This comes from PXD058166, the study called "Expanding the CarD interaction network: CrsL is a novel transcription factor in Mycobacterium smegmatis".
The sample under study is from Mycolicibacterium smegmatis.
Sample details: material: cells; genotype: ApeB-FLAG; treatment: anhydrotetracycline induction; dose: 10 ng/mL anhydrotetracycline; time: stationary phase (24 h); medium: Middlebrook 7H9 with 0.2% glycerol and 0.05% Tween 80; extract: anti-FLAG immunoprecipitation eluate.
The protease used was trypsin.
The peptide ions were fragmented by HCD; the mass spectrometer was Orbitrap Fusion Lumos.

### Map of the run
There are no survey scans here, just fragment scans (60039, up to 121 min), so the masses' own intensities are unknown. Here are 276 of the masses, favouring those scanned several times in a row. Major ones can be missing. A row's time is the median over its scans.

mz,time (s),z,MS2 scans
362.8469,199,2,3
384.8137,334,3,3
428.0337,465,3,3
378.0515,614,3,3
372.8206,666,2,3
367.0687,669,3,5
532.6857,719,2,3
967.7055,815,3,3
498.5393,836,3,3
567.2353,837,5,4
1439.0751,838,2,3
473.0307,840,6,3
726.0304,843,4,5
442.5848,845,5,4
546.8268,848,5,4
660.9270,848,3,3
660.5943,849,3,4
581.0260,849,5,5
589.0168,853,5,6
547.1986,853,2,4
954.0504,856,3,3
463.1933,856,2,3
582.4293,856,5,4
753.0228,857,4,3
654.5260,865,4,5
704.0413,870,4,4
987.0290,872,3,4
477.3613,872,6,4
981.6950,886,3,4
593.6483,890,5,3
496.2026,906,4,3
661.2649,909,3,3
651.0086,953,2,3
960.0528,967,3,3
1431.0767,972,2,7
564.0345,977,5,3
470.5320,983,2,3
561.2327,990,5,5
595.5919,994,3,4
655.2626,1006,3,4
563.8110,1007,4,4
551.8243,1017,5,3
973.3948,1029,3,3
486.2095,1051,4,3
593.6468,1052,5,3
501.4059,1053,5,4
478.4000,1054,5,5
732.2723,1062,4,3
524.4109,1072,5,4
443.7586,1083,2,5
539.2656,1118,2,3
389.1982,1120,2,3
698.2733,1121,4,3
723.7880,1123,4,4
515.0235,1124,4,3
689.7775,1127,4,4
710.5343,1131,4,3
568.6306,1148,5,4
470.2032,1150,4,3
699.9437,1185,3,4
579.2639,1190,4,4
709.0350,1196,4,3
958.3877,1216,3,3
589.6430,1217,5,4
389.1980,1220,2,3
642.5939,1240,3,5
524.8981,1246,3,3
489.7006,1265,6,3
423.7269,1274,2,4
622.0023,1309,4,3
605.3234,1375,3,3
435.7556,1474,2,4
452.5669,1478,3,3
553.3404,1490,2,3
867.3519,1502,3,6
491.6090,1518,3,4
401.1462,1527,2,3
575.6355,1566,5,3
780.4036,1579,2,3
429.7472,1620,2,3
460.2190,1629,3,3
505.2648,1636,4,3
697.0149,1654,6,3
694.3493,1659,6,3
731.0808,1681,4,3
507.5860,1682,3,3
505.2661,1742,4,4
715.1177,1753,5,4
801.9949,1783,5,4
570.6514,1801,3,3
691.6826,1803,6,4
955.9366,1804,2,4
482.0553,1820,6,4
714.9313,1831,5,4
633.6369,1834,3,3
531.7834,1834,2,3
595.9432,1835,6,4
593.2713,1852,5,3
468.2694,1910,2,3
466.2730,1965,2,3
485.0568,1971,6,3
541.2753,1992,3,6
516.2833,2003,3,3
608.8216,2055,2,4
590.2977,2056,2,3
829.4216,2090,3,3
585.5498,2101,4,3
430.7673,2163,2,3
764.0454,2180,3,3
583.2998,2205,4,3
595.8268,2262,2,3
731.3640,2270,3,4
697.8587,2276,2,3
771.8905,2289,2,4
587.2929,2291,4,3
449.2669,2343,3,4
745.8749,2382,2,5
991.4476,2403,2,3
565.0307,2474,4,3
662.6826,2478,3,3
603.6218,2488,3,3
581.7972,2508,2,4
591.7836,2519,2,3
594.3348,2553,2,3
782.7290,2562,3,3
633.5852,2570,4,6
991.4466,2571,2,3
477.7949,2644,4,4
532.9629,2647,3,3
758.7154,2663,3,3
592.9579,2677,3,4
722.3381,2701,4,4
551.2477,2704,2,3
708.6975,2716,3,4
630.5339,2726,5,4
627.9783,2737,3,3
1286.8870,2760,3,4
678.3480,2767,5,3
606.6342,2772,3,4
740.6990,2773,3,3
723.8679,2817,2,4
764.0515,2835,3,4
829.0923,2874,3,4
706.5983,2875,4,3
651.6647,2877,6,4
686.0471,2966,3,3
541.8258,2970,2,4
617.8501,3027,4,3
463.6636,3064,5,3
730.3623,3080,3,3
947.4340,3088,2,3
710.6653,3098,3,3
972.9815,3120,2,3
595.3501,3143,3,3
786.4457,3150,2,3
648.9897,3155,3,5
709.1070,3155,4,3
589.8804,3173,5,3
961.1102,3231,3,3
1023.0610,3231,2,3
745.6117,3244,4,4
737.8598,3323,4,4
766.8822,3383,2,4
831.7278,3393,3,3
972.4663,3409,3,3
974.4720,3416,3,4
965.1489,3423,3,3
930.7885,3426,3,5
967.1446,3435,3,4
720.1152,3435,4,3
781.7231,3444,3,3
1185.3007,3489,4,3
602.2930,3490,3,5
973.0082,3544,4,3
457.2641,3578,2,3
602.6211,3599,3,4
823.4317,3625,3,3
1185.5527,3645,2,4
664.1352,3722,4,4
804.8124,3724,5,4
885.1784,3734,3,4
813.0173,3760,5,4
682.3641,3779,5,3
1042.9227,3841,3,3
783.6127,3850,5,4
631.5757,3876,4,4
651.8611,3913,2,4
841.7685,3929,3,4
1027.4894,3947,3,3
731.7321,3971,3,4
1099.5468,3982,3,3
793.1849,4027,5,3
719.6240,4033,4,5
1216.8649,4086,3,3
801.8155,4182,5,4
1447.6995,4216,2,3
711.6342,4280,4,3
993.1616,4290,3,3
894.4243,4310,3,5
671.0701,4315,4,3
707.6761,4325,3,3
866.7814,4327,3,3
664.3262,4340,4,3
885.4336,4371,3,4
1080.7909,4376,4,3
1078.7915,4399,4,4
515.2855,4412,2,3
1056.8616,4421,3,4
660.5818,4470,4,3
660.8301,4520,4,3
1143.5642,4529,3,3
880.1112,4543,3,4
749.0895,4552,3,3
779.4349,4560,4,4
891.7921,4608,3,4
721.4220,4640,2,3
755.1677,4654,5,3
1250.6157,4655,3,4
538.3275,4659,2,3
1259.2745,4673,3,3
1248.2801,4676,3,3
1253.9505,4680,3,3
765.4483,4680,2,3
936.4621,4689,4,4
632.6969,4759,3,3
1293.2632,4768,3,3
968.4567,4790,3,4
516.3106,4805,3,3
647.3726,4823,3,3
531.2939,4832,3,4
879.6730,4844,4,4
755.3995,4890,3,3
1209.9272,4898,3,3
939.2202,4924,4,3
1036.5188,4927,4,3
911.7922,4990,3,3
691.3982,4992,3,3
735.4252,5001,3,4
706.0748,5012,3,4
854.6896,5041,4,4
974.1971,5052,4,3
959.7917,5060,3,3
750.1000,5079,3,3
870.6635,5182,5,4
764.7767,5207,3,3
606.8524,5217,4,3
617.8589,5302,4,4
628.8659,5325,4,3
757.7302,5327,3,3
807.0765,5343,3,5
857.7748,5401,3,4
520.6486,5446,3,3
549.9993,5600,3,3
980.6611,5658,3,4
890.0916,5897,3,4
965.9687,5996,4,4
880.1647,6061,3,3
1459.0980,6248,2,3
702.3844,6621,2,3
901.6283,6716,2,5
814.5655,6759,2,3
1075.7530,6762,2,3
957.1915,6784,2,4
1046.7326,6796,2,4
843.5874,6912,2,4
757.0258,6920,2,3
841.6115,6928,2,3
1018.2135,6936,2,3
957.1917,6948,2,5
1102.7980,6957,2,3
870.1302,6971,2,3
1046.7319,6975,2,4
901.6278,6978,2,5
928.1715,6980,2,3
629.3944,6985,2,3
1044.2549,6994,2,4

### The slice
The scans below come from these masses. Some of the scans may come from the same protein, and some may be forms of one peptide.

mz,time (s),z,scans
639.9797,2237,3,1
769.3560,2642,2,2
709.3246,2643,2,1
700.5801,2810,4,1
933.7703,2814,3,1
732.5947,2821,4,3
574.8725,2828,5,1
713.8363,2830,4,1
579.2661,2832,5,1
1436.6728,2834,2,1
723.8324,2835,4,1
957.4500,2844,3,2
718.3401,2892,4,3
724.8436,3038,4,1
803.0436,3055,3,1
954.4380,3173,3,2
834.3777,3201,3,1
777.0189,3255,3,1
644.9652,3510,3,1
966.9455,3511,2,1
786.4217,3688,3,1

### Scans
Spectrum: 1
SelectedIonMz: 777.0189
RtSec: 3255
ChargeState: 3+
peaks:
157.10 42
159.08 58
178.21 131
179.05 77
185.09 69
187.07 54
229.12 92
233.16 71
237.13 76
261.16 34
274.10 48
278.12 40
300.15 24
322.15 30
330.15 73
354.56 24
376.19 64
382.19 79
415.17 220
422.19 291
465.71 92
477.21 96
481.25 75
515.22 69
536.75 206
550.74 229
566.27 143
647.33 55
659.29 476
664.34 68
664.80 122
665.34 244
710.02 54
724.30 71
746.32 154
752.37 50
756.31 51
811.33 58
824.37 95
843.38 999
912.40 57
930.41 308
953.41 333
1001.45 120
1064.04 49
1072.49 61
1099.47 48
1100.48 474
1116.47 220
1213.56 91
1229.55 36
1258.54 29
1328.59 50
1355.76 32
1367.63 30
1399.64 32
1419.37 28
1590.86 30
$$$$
Putative peptide: AASPHSLC(+57.02)EFIDASPSPFHVC(+57.02)
ID confidence: firm, 99%
Peak assignments:
mz,ion
157.10,internal SP-CO
159.08,internal AS
179.05,y1
185.09,internal SP
187.07,internal DA
229.12,internal ID
233.16,internal FI-CO
237.13,internal HV
261.16,internal FI
274.10,internal DAS
278.12,y2
300.15,internal IDA
322.15,internal SPH
330.15,y5++
376.19,internal FID
382.19,internal PFH
415.17,y3
422.19,y7++
465.71,y8++
477.21,b9++
481.25,internal PFHV
550.74,b10++
566.27,internal PSPFH
659.29,y5
664.34,b7
664.80,b12++
665.34,internal PSPFHV
724.30,internal PHSLC(+57.02)E
746.32,y6
824.37,b8
843.38,y7
912.40,y8-H2O
930.41,y8
953.41,b9
1001.45,y9
1072.49,a10
1100.48,b10
1116.47,y10
1213.56,b11
1229.55,y11
1328.59,b12

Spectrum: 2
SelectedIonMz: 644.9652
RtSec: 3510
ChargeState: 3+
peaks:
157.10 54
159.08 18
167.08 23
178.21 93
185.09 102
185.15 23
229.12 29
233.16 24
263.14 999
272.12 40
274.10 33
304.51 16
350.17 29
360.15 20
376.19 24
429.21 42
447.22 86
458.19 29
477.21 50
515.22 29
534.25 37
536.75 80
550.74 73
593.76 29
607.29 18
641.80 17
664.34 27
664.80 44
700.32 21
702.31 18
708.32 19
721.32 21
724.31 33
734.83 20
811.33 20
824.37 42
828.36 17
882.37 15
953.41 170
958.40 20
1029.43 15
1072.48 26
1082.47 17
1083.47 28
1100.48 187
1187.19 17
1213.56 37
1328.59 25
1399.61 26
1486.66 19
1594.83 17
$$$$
Against scan 1, this peptide measures about 396.16 Da lighter. Shared peaks include that scan's b8, b9, b9++, b10, b10++, b11, b12 and b12++. Shifted by that mass: that scan's y5 to 263.14 (y2 here), y6 to 350.17 (y3 here), y7 to 447.22 (y4 here), y8 to 534.25 (y5 here).
Putative peptide: AASPHSLC(+57.02)EFIDASPSPF
ID confidence: firm, 99%
Peak assignments:
mz,ion
157.10,internal SP-CO
159.08,internal AS
167.08,internal SP-H2O
185.09,internal SP
229.12,internal ID
263.14,y2
272.12,internal SPS
274.10,internal DAS
350.17,y3
376.19,internal FID
429.21,y4-H2O
447.22,y4
477.21,b9++
534.25,y5
550.74,b10++
607.29,b11++
664.34,b7
664.80,b12++
700.32,b13++
702.31,y7-H2O
724.31,internal PHSLC(+57.02)E
734.83,b14-H2O++
824.37,b8
953.41,b9
1072.48,a10
1082.47,b10-H2O
1100.48,b10
1213.56,b11
1328.59,b12
1486.66,b14

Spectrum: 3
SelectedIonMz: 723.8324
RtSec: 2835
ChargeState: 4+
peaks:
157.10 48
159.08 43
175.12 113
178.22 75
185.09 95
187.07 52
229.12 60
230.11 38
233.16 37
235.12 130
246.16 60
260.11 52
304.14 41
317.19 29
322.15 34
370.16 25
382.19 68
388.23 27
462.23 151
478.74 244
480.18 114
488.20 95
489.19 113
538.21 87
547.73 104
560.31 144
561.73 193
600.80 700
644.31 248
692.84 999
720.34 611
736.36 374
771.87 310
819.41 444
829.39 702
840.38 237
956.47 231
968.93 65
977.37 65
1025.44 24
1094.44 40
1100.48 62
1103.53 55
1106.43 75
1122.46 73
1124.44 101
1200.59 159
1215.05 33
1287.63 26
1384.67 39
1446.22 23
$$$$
Putative peptide: AASPHSLC(+57.02)EFIDASPSPFHVC(+57.02)ATAAAR plus a sodium ion in place of a proton (+21.982 Da), site not determined
ID confidence: good, 90%
Peak assignments:
mz,ion
157.10,internal SP-CO
159.08,internal AS
175.12,y1
185.09,internal SP
187.07,internal DA
229.12,internal ID
230.11,b3
235.12,internal PH
246.16,y2
260.11,internal VC(+57.02)
304.14,internal SPH-H2O
317.19,y3
322.15,internal SPH
382.19,internal PFH
388.23,y4
462.23,y13+++
478.74,y9++
488.20,b9++
560.31,y6
561.73,b10++
600.80,y11++
644.31,y12++
692.84,y13++
720.34,y7
736.36,y14++
771.87,y15++
819.41,y8
829.39,y16++
956.47,y9
968.93,b18++
1103.53,y10
1122.46,b10
1200.59,y11
1215.05,y22++
1287.63,y12
1384.67,y13

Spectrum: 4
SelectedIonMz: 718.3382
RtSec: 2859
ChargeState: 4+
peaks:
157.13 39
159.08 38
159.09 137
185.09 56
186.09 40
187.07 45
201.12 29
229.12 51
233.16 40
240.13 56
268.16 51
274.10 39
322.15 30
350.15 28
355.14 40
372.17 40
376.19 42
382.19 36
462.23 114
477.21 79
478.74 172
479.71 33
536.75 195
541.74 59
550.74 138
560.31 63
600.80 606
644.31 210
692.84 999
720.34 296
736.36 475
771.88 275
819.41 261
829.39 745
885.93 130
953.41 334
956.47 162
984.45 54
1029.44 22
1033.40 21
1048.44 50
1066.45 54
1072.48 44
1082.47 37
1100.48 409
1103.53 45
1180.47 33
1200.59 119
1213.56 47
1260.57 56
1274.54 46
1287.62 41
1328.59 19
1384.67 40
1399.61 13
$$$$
Compared with scan 3, this peptide measures about 21.98 Da lighter. The peaks in common include scan 3's y12, y12++, y13, y13++, y13+++, y14++, y15++ and y16++. Moved by the same mass, divided by the ion's charge: scan 3's b9++ to 477.21, b10 to 1100.48, b10++ to 550.74.
Putative peptide: AASPHSLC(+57.02)EFIDASPSPFHVC(+57.02)ATAAAR
ID confidence: firm, 99%
Peak assignments:
mz,ion
159.08,internal AS
185.09,internal SP
187.07,internal DA
201.12,internal SL
229.12,internal ID
274.10,internal DAS
322.15,internal SPH
376.19,internal FID
382.19,internal PFH
462.23,y13+++
477.21,b9++
478.74,y9++
541.74,b10-H2O++
550.74,b10++
560.31,y6
600.80,y11++
644.31,y12++
692.84,y13++
720.34,y7
736.36,y14++
771.88,y15++
819.41,y8
829.39,y16++
885.93,y17++
953.41,b9
956.47,y9
1072.48,a10
1082.47,b10-H2O
1100.48,b10
1103.53,y10
1200.59,y11
1213.56,b11
1287.62,y12
1328.59,b12
1384.67,y13
1399.61,b13

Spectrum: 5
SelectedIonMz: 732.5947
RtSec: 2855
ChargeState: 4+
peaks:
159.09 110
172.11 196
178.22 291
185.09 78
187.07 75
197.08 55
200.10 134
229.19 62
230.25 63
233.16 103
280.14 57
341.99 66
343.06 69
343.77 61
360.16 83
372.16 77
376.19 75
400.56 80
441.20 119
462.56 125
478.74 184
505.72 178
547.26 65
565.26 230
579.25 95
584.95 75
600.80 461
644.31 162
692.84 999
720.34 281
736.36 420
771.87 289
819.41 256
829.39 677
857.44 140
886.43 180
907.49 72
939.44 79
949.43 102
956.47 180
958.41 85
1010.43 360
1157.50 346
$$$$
Against scan 4, the neutral mass is about 57.03 Da heavier. Shared peaks include that scan's y9, y9++, y11++, y12++, y13++, y14++, y15++ and y16++. Shifted by that mass, divided by the ion's charge: that scan's b9 to 1010.43, b9++ to 505.72, b10 to 1157.50, b10++ to 579.25.
Putative peptide: (+57.02)-AASPHSLC(+57.02)EFIDASPSPFHVC(+57.02)ATAAAR
ID confidence: tentative, 55%
Other candidates: AASPH(+57.02)SLC(+57.02)EFIDASPSPFHVC(+57.02)ATAAAR (speculative, 5%)
Peak assignments, assuming the first:
mz,ion
172.11,a2
185.09,internal SP
187.07,internal DA
200.10,b2
376.19,internal FID
441.20,b8++
478.74,y9++
505.72,b9++
579.25,b10++
600.80,y11++
644.31,y12++
692.84,y13++
720.34,y7
736.36,y14++
771.87,y15++
819.41,y8
829.39,y16++
939.44,y9-NH3
956.47,y9
1010.43,b9
1157.50,b10

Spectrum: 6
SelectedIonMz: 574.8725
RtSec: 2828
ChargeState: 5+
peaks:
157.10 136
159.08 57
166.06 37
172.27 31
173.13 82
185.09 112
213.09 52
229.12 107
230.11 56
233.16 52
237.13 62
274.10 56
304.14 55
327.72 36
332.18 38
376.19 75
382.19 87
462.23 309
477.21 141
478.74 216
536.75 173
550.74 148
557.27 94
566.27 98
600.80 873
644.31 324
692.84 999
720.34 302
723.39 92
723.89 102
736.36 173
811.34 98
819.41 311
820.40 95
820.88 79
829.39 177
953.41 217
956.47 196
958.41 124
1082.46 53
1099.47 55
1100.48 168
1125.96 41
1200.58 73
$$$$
Same neutral mass as scan 4, at another charge. Recurring here: scan 4's y9++, y11, y11++, y12++, y13++, y13+++, y14++ and y16++.
Putative peptide: AASPHSLC(+57.02)EFIDASPSPFHVC(+57.02)ATAAAR
ID confidence: good, 90%
Peak assignments:
mz,ion
157.10,internal SP-CO
159.08,internal AS
185.09,internal SP
229.12,internal ID
230.11,b3
237.13,internal HV
274.10,internal DAS
376.19,internal FID
382.19,internal PFH
462.23,y13+++
477.21,b9++
478.74,y9++
550.74,b10++
566.27,internal PSPFH
600.80,y11++
644.31,y12++
692.84,y13++
720.34,y7
736.36,y14++
819.41,y8
829.39,y16++
953.41,b9
956.47,y9
1082.46,b10-H2O
1100.48,b10
1200.58,y11

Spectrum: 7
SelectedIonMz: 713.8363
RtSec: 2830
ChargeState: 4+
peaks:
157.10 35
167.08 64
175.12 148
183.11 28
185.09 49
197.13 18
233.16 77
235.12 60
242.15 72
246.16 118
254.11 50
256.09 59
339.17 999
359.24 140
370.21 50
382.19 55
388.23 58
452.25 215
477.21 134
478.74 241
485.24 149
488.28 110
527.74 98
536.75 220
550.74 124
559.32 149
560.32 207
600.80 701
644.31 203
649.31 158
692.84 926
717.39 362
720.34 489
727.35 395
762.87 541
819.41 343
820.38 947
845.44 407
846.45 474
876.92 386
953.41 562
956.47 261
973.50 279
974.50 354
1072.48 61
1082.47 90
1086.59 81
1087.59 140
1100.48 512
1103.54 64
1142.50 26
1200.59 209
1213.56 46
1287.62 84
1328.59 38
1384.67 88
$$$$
Relative to scan 4, the neutral mass is about 18.01 Da lighter. Shared peaks include scan 4's y9++, y10, y11, y11++, y12, y12++, y13 and y13++. Moved by the same mass, divided by the ion's charge: scan 4's y14++ to 727.35, y15++ to 762.87, y16++ to 820.38, y17++ to 876.92.
Putative peptide: AASPHSLC(+57.02)EFIDAS(-18.01)PSPFHVC(+57.02)ATAAAR
ID confidence: good, 90%
Peak assignments:
mz,ion
157.10,internal SP-CO
167.08,internal S(-18.01)P
175.12,y1
185.09,internal SP
235.12,internal PH
246.16,y2
254.11,internal S(-18.01)PS
256.09,internal DAS(-18.01)
382.19,internal PFH
388.23,y4
477.21,b9++
478.74,y9++
485.24,y14+++
550.74,b10++
560.32,y6
600.80,y11++
644.31,y12++
692.84,y13++
720.34,y7
727.35,y14++
762.87,y15++
819.41,y8
820.38,y16++
876.92,y17++
953.41,b9
956.47,y9
1072.48,a10
1082.47,b10-H2O
1100.48,b10
1103.54,y10
1200.59,y11
1213.56,b11
1287.62,y12
1328.59,b12
1384.67,y13

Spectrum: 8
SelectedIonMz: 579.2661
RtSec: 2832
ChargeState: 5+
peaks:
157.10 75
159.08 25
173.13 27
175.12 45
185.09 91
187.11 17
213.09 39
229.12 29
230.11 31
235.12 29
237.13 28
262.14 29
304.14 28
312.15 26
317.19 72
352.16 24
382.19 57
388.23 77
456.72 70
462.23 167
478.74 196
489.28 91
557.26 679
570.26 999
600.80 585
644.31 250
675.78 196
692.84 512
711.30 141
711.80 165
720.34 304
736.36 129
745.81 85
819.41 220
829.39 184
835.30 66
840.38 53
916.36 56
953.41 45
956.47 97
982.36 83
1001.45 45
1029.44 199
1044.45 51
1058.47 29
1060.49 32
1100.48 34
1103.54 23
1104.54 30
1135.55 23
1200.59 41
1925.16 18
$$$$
Same neutral mass as scan 3, at another charge and at about the same time. A modification may sit on another residue here, which would move the fragments between the two sites. Recurring here: scan 3's y9++, y10, y11, y11++, y12++, y13++, y13+++ and y14++.
Putative peptide: AASPHSLC(+57.02)EFIDASPSPFHVC(+57.02)ATAAAR + a sodium ion in place of a proton (+21.982 Da) (site open)
ID confidence: good, 90%
Peak assignments:
mz,ion
157.10,internal SP-CO
159.08,internal AS
175.12,y1
185.09,internal SP
230.11,b3
235.12,internal PH
237.13,internal HV
317.19,y3
352.16,y7-NH3++
382.19,internal PFH
388.23,y4
462.23,y13+++
478.74,y9++
489.28,y5
600.80,y11++
644.31,y12++
675.78,b12++
692.84,y13++
711.30,b13++
711.80,b13++ M+1
720.34,y7
736.36,y14++
745.81,b14-H2O++
819.41,y8
840.38,y16++
953.41,b9
956.47,y9
1100.48,b10
1103.54,y10
1104.54,y10 M+1
1200.59,y11

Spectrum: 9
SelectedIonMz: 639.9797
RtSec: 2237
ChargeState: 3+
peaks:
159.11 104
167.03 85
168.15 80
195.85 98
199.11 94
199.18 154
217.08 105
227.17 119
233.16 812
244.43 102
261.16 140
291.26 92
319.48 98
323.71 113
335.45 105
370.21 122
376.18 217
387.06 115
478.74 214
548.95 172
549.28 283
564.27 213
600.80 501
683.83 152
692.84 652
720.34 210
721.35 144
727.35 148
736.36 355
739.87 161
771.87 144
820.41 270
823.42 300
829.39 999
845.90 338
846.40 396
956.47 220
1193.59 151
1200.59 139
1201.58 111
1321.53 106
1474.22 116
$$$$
Relative to scan 4, this peptide measures about 952.41 Da lighter. The peaks in common include that scan's y9, y9++, y11, y11++, y13++, y14++, y15++ and y16++. Moved by the same mass: scan 4's b11 to 261.16 (b2 here), b12 to 376.18 (b3 here).
Putative peptide: FIDASPSPFHVC(+57.02)ATAAAR
ID confidence: good, 90%
Peak assignments:
mz,ion
233.16,a2
261.16,b2
376.18,b3
478.74,y9++
600.80,y11++
683.83,y13-H2O++
692.84,y13++
720.34,y7
727.35,y14-H2O++
736.36,y14++
771.87,y15++
829.39,y16++
956.47,y9
1200.59,y11

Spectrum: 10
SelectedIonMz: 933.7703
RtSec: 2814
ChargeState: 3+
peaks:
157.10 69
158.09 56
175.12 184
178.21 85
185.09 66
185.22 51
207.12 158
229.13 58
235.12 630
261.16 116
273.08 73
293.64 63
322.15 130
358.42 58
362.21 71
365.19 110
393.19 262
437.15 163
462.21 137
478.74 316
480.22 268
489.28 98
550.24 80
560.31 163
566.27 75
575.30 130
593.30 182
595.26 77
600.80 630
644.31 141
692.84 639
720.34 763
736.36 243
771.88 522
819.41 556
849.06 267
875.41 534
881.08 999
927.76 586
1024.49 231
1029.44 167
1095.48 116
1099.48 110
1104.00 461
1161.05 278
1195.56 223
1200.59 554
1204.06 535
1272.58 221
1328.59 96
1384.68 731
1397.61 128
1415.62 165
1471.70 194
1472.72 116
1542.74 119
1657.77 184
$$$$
Against scan 4, the neutral mass is about 71.03 Da lighter. Shared peaks include that scan's y9++, y11, y11++, y12++, y13, y13++, y14++ and y15++. Moved by the same mass: scan 4's b10 to 1029.44 (b9 here), b13 to 1328.59 (b12 here).
Putative peptide: ASPHSLC(+57.02)EFIDASPSPFHVC(+57.02)ATAAAR
ID confidence: firm, 99%
Peak assignments:
mz,ion
157.10,internal SP-CO
158.09,y1-NH3
175.12,y1
185.09,internal SP
207.12,internal PH-CO
229.13,y2-NH3
235.12,internal PH
322.15,internal SPH
365.19,a4
393.19,b4
437.15,internal C(+57.02)EF
462.21,b5-H2O
478.74,y9++
480.22,b5
489.28,y5
560.31,y6
566.27,internal PSPFH
575.30,b6-H2O
593.30,b6
595.26,internal PHSLC(+57.02)
600.80,y11++
644.31,y12++
692.84,y13++
720.34,y7
736.36,y14++
771.88,y15++
819.41,y8
881.08,y24+++
927.76,prec-H2O+++
1029.44,b9
1095.48,y20-NH3++
1104.00,y20++
1200.59,y11
1204.06,y22++
1272.58,y23++
1328.59,b12
1384.68,y13
1397.61,b13-H2O
1415.62,b13
1471.70,y14
1542.74,y15
1657.77,y16

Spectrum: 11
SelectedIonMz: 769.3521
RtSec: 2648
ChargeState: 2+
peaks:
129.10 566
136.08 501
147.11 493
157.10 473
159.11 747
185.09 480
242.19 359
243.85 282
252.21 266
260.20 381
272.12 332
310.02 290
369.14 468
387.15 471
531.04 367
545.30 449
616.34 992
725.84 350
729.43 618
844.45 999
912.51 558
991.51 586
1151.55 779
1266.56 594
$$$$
Putative peptide: SPSDC(+57.02)FDIAVEAAR
ID confidence: firm, 99%
Peak assignments:
mz,ion
157.10,a2
185.09,b2
272.12,b3
369.14,b4-H2O
387.15,b4
545.30,y5
616.34,y6
725.84,y13++
729.43,y7
844.45,y8
991.51,y9
1151.55,y10
1266.56,y11

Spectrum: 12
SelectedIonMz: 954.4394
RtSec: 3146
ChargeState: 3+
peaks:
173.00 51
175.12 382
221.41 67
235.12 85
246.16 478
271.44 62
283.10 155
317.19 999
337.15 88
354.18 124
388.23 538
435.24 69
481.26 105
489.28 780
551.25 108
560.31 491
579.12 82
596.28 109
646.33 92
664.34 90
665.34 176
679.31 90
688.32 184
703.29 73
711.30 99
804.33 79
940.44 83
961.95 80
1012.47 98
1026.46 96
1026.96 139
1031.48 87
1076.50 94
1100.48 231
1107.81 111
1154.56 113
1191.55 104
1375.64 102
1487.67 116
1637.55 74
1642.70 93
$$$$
Against scan 4, this peptide measures about 9.03 Da lighter. Recurring here: scan 4's b10 and y6. Moved by the same mass, divided by the ion's charge: scan 4's y7 to 711.30, y11 to 1191.55, y11++ to 596.28, y13 to 1375.64, y13++ to 688.32.
Putative peptide: AASPHSLC(+57.02)EFIDASPSPFHVC(+47.98)ATAAAR
ID confidence: good, 90%
Peak assignments:
mz,ion
175.12,y1
235.12,internal PH
246.16,y2
317.19,y3
388.23,y4
481.26,internal PFHV
489.28,y5
560.31,y6
596.28,y11++
646.33,b7-H2O
664.34,b7
665.34,internal PSPFHV
679.31,y13-H2O++
688.32,y13++
711.30,y7
1026.46,b19++
1026.96,b19++ M+1
1076.50,y10-H2O
1100.48,b10
1191.55,y11
1375.64,y13

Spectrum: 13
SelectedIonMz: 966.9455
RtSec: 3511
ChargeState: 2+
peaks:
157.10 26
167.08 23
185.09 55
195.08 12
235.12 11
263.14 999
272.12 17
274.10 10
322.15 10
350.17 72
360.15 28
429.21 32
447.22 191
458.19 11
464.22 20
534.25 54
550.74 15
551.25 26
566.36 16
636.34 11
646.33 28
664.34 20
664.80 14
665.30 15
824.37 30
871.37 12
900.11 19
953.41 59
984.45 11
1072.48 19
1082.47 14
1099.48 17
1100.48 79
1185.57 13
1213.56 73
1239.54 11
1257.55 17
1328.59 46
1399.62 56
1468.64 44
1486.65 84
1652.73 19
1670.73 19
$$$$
The same neutral mass as scan 2, at another charge and at about the same time. Recurring here: scan 2's b11, b12, b12++, b14, y2, y3, y4 and y5.
Putative peptide: AASPHSLC(+57.02)EFIDASPSPF
ID confidence: firm, 99%
Peak assignments:
mz,ion
157.10,internal SP-CO
167.08,internal SP-H2O
185.09,internal SP
235.12,internal PH
263.14,y2
272.12,internal SPS
274.10,internal DAS
322.15,internal SPH
350.17,y3
429.21,y4-H2O
447.22,y4
464.22,b5
534.25,y5
550.74,b10++
551.25,b6
636.34,a7
646.33,b7-H2O
664.34,b7
664.80,b12++
665.30,b12++ M+1
824.37,b8
953.41,b9
1072.48,a10
1082.47,b10-H2O
1100.48,b10
1185.57,a11
1213.56,b11
1328.59,b12
1399.62,b13
1468.64,b14-H2O
1486.65,b14
1652.73,b16-H2O
1670.73,b16

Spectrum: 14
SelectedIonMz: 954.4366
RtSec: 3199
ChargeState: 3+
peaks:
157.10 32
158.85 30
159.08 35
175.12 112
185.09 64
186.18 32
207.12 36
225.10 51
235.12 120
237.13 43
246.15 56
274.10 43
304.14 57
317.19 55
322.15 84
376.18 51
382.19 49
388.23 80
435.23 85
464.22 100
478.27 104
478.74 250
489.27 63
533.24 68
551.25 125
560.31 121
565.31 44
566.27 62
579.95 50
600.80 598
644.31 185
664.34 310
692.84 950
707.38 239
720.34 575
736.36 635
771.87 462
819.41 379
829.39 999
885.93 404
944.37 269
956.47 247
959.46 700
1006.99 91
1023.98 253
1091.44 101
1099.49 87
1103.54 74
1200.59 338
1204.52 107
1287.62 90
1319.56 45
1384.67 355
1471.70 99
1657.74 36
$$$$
Same precursor as scan 12. A modification may sit on another residue here, which would move the fragments between the two sites. Recurring here: that scan's b7, y1, y2, y3, y4, y5 and y6.
Putative peptide: AASPHSLC(+47.98)EFIDASPSPFHVC(+57.02)ATAAAR
ID confidence: good, 90%
Peak assignments:
mz,ion
157.10,internal SP-CO
159.08,internal AS
175.12,y1
185.09,internal SP
207.12,internal PH-CO
225.10,internal HS
235.12,internal PH
237.13,internal HV
246.15,y2
274.10,internal DAS
304.14,internal SPH-H2O
317.19,y3
322.15,internal SPH
376.18,internal FID
382.19,internal PFH
388.23,y4
435.23,internal PHSL
464.22,b5
478.74,y9++
489.27,y5
533.24,b6-H2O
551.25,b6
560.31,y6
566.27,internal PSPFH
600.80,y11++
644.31,y12++
664.34,b7
692.84,y13++
720.34,y7
736.36,y14++
771.87,y15++
819.41,y8
829.39,y16++
885.93,y17++
944.37,b9
956.47,y9
959.46,y18++
1023.98,y19++
1091.44,b10
1099.49,y20++
1103.54,y10
1200.59,y11
1204.52,b11
1287.62,y12
1319.56,b12
1384.67,y13
1471.70,y14

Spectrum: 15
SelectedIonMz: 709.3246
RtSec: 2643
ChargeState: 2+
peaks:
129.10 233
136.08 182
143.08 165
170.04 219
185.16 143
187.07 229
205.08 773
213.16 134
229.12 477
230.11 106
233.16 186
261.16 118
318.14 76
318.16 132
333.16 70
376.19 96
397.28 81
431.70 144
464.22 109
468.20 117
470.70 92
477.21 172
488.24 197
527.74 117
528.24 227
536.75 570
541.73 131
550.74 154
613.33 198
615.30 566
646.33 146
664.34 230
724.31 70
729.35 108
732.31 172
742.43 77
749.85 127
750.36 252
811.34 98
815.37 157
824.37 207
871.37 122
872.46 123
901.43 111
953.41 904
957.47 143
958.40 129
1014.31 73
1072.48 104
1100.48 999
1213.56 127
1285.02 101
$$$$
Compared with scan 2, the neutral mass is about 515.24 Da lighter. The peaks in common include that scan's b7, b8, b9, b9++, b10, b10++ and b11.
Putative peptide: AASPHSLC(+57.02)EFIDA
ID confidence: firm, 99%
Peak assignments:
mz,ion
143.08,b2
187.07,y2-H2O
205.08,y2
229.12,internal ID
230.11,b3
233.16,internal FI-CO
261.16,internal FI
318.16,y3
376.19,internal FID
464.22,b5
468.20,b9-H2O++
477.21,b9++
541.73,b10-H2O++
550.74,b10++
646.33,b7-H2O
664.34,b7
724.31,internal PHSLC(+57.02)E
824.37,b8
953.41,b9
1072.48,a10
1100.48,b10
1213.56,b11

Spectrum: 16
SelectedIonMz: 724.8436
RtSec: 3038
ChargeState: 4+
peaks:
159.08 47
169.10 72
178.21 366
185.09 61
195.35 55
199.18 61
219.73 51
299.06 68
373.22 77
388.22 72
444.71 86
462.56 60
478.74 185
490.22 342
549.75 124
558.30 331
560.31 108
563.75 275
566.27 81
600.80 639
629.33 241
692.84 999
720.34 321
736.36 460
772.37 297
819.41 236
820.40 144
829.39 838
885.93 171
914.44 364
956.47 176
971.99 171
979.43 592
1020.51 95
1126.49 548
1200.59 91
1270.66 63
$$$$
Putative peptide: (+26.02)-AASPHSLC(+57.02)EFIDASPSPFHVC(+57.02)ATAAAR
ID confidence: speculative, 30%
Peak assignments:
mz,ion
159.08,internal AS
169.10,b2
185.09,internal SP
478.74,y9++
490.22,b9++
560.31,y6
563.75,b10++
600.80,y11++
692.84,y13++
720.34,y7
736.36,y14++
819.41,y8
829.39,y16++
885.93,y17++
956.47,y9
979.43,b9
1126.49,b10
1200.59,y11

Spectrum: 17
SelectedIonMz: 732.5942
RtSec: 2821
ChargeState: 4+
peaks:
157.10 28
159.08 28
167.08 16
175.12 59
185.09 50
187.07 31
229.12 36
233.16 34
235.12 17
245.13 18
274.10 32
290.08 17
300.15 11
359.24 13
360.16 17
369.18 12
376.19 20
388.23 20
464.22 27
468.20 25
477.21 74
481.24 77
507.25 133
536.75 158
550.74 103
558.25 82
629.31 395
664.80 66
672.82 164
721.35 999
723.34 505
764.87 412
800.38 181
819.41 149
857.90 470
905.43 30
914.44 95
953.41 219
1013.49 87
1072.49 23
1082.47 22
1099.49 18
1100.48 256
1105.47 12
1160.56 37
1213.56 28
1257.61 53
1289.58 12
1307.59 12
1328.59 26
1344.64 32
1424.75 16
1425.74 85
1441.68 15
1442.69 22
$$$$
Relative to scan 6, this peptide measures about 57.02 Da heavier. Shared peaks include that scan's b9, b9++, b10, b10++ and y8. Shifted by that mass, divided by the ion's charge: that scan's y9 to 1013.49, y9++ to 507.25, y11 to 1257.61, y11++ to 629.31, y12++ to 672.82.
Putative peptide: AASPHSLC(+57.02)EFIDASPSPFH(+57.02)VC(+57.02)ATAAAR
ID confidence: good, 90%
Peak assignments:
mz,ion
157.10,internal SP-CO
159.08,internal AS
167.08,internal SP-H2O
175.12,y1
185.09,internal SP
187.07,internal DA
229.12,internal ID
235.12,internal PH
245.13,internal PF
274.10,internal DAS
290.08,internal C(+57.02)E
300.15,internal IDA
369.18,internal SPSP
376.19,internal FID
388.23,y4
464.22,b5
468.20,b9-H2O++
477.21,b9++
481.24,y13+++
507.25,y9++
550.74,b10++
629.31,y11++
664.80,b12++
672.82,y12++
721.35,y13++
764.87,y14++
800.38,y15++
819.41,y8
857.90,y16++
905.43,y17-H2O++
914.44,y17++
953.41,b9
1013.49,y9
1072.49,a10
1082.47,b10-H2O
1100.48,b10
1160.56,y10
1213.56,b11
1257.61,y11
1328.59,b12
1344.64,y12

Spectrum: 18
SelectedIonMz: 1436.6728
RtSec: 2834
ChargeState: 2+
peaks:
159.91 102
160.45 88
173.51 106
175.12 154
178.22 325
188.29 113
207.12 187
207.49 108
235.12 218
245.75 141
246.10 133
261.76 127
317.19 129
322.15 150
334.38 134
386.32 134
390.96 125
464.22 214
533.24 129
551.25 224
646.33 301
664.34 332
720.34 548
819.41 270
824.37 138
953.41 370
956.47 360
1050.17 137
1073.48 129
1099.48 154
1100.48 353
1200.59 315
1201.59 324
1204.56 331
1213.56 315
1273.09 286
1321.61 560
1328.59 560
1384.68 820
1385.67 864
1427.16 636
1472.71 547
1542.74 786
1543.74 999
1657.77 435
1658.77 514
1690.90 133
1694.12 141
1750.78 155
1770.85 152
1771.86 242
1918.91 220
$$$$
Putative peptide: AASPHSLC(+57.02)EFIDASPSPFHVC(+57.02)ATAAAR picked at isotope +2
ID confidence: firm, 99%
Peak assignments:
mz,ion
175.12,y1
207.12,internal PH-CO
235.12,internal PH
317.19,y3
322.15,internal SPH
464.22,b5
533.24,b6-H2O
551.25,b6
646.33,b7-H2O
664.34,b7
720.34,y7
819.41,y8
824.37,b8
953.41,b9
956.47,y9
1100.48,b10
1200.59,y11
1201.59,y11 M+1
1213.56,b11
1328.59,b12
1384.68,y13
1385.67,y13 M+1
1427.16,prec-NH3++
1542.74,y15
1543.74,y15 M+1
1657.77,y16
1658.77,y16 M+1
1770.85,y17
1771.86,y17 M+1

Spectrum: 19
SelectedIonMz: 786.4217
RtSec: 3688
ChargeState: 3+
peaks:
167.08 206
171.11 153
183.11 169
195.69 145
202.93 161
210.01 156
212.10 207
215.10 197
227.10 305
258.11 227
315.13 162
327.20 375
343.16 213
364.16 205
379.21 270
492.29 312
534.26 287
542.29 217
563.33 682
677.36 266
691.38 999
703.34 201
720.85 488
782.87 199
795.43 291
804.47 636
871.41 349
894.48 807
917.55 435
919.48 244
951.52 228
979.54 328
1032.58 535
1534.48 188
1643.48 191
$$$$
Putative peptide: GGPSTGLPTKTEQADLLQALFGR
ID confidence: firm, 99%
Peak assignments:
mz,ion
171.11,internal GL
212.10,b3
258.11,internal EQ
315.13,internal QAD
327.20,internal PTK
343.16,internal GPST
379.21,y3
492.29,y4
563.33,y5
691.38,y6
720.85,b15++
795.43,y14++
804.47,y7
894.48,y16++
917.55,y8
979.54,y18++
1032.58,y9

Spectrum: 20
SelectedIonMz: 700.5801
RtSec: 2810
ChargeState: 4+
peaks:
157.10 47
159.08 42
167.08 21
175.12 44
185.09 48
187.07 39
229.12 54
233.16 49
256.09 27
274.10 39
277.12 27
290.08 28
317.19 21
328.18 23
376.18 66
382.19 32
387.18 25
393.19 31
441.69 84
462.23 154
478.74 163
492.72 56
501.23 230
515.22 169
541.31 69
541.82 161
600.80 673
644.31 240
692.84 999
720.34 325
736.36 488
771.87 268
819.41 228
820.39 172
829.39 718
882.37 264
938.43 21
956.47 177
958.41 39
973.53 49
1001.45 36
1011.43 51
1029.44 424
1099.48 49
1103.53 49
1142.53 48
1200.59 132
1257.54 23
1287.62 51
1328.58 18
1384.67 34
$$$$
Same neutral mass as scan 10, in a different charge state and at about the same time. Shared peaks include scan 10's y9++, y11, y11++, y12++, y13, y13++, y14++ and y15++.
Putative peptide: ASPHSLC(+57.02)EFIDASPSPFHVC(+57.02)ATAAAR
ID confidence: firm, 99%
Peak assignments:
mz,ion
157.10,internal SP-CO
159.08,b2
167.08,internal SP-H2O
175.12,y1
185.09,internal SP
187.07,internal DA
229.12,internal ID
256.09,internal DAS-H2O
274.10,internal DAS
277.12,internal EF
290.08,internal C(+57.02)E
317.19,y3
376.18,internal FID
382.19,internal PFH
387.18,internal IDAS
393.19,b4
441.69,b8++
462.23,y13+++
478.74,y9++
515.22,b9++
600.80,y11++
644.31,y12++
692.84,y13++
720.34,y7
736.36,y14++
771.87,y15++
819.41,y8
829.39,y16++
882.37,b8
956.47,y9
1001.45,a9
1011.43,b9-H2O
1029.44,b9
1103.53,y10
1142.53,b10
1200.59,y11
1257.54,b11
1287.62,y12
1328.58,b12
1384.67,y13

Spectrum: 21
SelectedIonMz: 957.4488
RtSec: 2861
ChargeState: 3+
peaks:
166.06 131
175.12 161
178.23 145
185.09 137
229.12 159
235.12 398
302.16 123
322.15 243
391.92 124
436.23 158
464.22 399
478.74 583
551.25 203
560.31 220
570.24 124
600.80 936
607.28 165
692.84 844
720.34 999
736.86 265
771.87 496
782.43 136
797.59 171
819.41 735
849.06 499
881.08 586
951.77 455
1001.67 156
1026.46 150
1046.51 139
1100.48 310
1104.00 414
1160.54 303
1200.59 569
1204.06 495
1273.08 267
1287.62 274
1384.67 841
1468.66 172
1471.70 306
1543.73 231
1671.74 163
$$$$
The same neutral mass as scan 4, at another charge and at about the same time. The peaks in common include scan 4's y8, y9++, y11, y11++, y12, y13, y13++ and y15++.
Putative peptide: AASPHSLC(+57.02)EFIDASPSPFHVC(+57.02)ATAAAR
ID confidence: firm, 99%
Peak assignments:
mz,ion
175.12,y1
185.09,internal SP
229.12,internal ID
235.12,internal PH
322.15,internal SPH
436.23,a5
464.22,b5
478.74,y9++
551.25,b6
560.31,y6
600.80,y11++
607.28,b11++
692.84,y13++
720.34,y7
771.87,y15++
819.41,y8
881.08,y24+++
951.77,prec-NH3+++
1026.46,b19++
1100.48,b10
1104.00,y20++
1160.54,y21++
1200.59,y11
1204.06,y22++
1287.62,y12
1384.67,y13
1468.66,b14-H2O
1471.70,y14

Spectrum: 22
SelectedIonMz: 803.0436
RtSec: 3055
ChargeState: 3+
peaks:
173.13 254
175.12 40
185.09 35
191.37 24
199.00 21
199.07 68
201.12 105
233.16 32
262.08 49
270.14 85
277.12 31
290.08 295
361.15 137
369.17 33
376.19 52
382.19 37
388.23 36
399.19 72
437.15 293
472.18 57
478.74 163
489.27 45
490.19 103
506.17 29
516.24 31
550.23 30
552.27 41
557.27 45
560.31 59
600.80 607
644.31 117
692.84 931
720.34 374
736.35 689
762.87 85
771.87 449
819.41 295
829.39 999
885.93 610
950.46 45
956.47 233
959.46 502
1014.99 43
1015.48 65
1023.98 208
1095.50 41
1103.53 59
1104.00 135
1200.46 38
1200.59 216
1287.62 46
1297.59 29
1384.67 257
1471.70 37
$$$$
Relative to scan 10, the neutral mass is about 392.18 Da lighter. Recurring here: scan 10's y11++, y12++, y13, y13++, y14, y14++, y15++ and y20++. Moved by the same mass: that scan's b6 to 201.12 (b2 here).
Putative peptide: SLC(+57.02)EFIDASPSPFHVC(+57.02)ATAAAR
ID confidence: firm, 99%
Peak assignments:
mz,ion
173.13,a2
175.12,y1
185.09,internal SP
201.12,b2
262.08,internal C(+57.02)E-CO
277.12,internal EF
290.08,internal C(+57.02)E
361.15,b3
369.17,internal SPSP
376.19,internal FID
382.19,internal PFH
388.23,y4
437.15,internal C(+57.02)EF
472.18,b4-H2O
478.74,y9++
489.27,y5
490.19,b4
550.23,internal LC(+57.02)EF
552.27,y10++
560.31,y6
600.80,y11++
644.31,y12++
692.84,y13++
720.34,y7
736.35,y14++
762.87,y15-H2O++
771.87,y15++
819.41,y8
829.39,y16++
885.93,y17++
950.46,y18-H2O++
956.47,y9
959.46,y18++
1023.98,y19++
1103.53,y10
1104.00,y20++
1200.59,y11
1287.62,y12
1384.67,y13
1471.70,y14

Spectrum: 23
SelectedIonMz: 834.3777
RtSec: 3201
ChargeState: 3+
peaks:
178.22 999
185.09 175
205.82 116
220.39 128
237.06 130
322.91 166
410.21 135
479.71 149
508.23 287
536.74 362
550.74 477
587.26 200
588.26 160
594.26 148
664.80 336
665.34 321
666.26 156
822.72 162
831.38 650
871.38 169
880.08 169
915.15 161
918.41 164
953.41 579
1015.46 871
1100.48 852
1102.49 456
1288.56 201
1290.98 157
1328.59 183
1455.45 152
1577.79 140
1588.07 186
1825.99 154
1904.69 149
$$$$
Compared with scan 1, the neutral mass is about 172.08 Da heavier. Recurring here: that scan's b9, b10, b10++, b12 and b12++. Shifted by that mass, divided by the ion's charge: that scan's y3 to 587.26 (y5 here), y5 to 831.38 (y7 here), y6 to 918.41 (y8 here), y7 to 1015.46 (y9 here), y7++ to 508.23 (y9++ here).
Putative peptide: AASPHSLC(+57.02)EFIDASPSPFHVC(+57.02)AT
ID confidence: good, 90%
Peak assignments:
mz,ion
185.09,internal SP
508.23,y9++
550.74,b10++
587.26,y5
664.80,b12++
665.34,internal PSPFHV
831.38,y7
918.41,y8
953.41,b9
1015.46,y9
1100.48,b10
1102.49,y10
1288.56,y12
1328.59,b12

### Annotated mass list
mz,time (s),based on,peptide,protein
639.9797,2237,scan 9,FIDASPSPFHVC(+57.02)ATAAAR,apeB
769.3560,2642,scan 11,SPSDC(+57.02)FDIAVEAAR,Pyruvate synthase (A0R171)
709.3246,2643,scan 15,AASPHSLC(+57.02)EFIDA,apeB
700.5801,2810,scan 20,ASPHSLC(+57.02)EFIDASPSPFHVC(+57.02)ATAAAR,apeB
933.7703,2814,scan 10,ASPHSLC(+57.02)EFIDASPSPFHVC(+57.02)ATAAAR,apeB
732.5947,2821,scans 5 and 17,AASPHSLC(+57.02)EFIDASPSPFH(+57.02)VC(+57.02)ATAAAR,apeB
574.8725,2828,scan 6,AASPHSLC(+57.02)EFIDASPSPFHVC(+57.02)ATAAAR,apeB
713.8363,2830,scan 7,AASPHSLC(+57.02)EFIDAS(-18.01)PSPFHVC(+57.02)ATAAAR,apeB
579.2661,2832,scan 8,"AASPHSLC(+57.02)EFIDASPSPFHVC(+57.02)ATAAAR plus a sodium ion in place of a proton (+21.982 Da), site not determined",apeB
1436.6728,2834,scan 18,AASPHSLC(+57.02)EFIDASPSPFHVC(+57.02)ATAAAR picked at isotope +2,apeB
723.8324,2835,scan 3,AASPHSLC(+57.02)EFIDASPSPFHVC(+57.02)ATAAAR with a sodium ion in place of a proton (+21.982 Da) (unlocalised),apeB
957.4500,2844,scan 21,AASPHSLC(+57.02)EFIDASPSPFHVC(+57.02)ATAAAR,apeB
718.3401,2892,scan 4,AASPHSLC(+57.02)EFIDASPSPFHVC(+57.02)ATAAAR,apeB
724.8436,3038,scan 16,(+26.02)-AASPHSLC(+57.02)EFIDASPSPFHVC(+57.02)ATAAAR (only a guess),"apeB, if the peptide is right"
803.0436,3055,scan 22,SLC(+57.02)EFIDASPSPFHVC(+57.02)ATAAAR,apeB
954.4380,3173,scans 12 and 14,AASPHSLC(+47.98)EFIDASPSPFHVC(+57.02)ATAAAR,apeB
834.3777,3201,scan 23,AASPHSLC(+57.02)EFIDASPSPFHVC(+57.02)AT,apeB
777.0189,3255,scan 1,AASPHSLC(+57.02)EFIDASPSPFHVC(+57.02),apeB
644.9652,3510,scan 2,AASPHSLC(+57.02)EFIDASPSPF,apeB
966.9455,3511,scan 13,AASPHSLC(+57.02)EFIDASPSPF,apeB
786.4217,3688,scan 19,GGPSTGLPTKTEQADLLQALFGR,Pyruvate synthase (A0R171)

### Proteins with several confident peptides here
- Scans 1, 2, 3, 4, 6, 7, 8, 9, 10, 12, 13, 14, 15, 17, 18, 20, 21, 22 and 23: 8 peptides of Probable M18 family aminopeptidase 2 (apeB, I7FLC6). These scans cover residues 2-28 of its 421 residues. Scans 5 and 16 may belong here too.
- Scans 11 and 19: 2 peptides of Pyruvate synthase (MSMEG_4646, A0R171). These scans cover residues 349-371 and 384-397 of its 651 residues.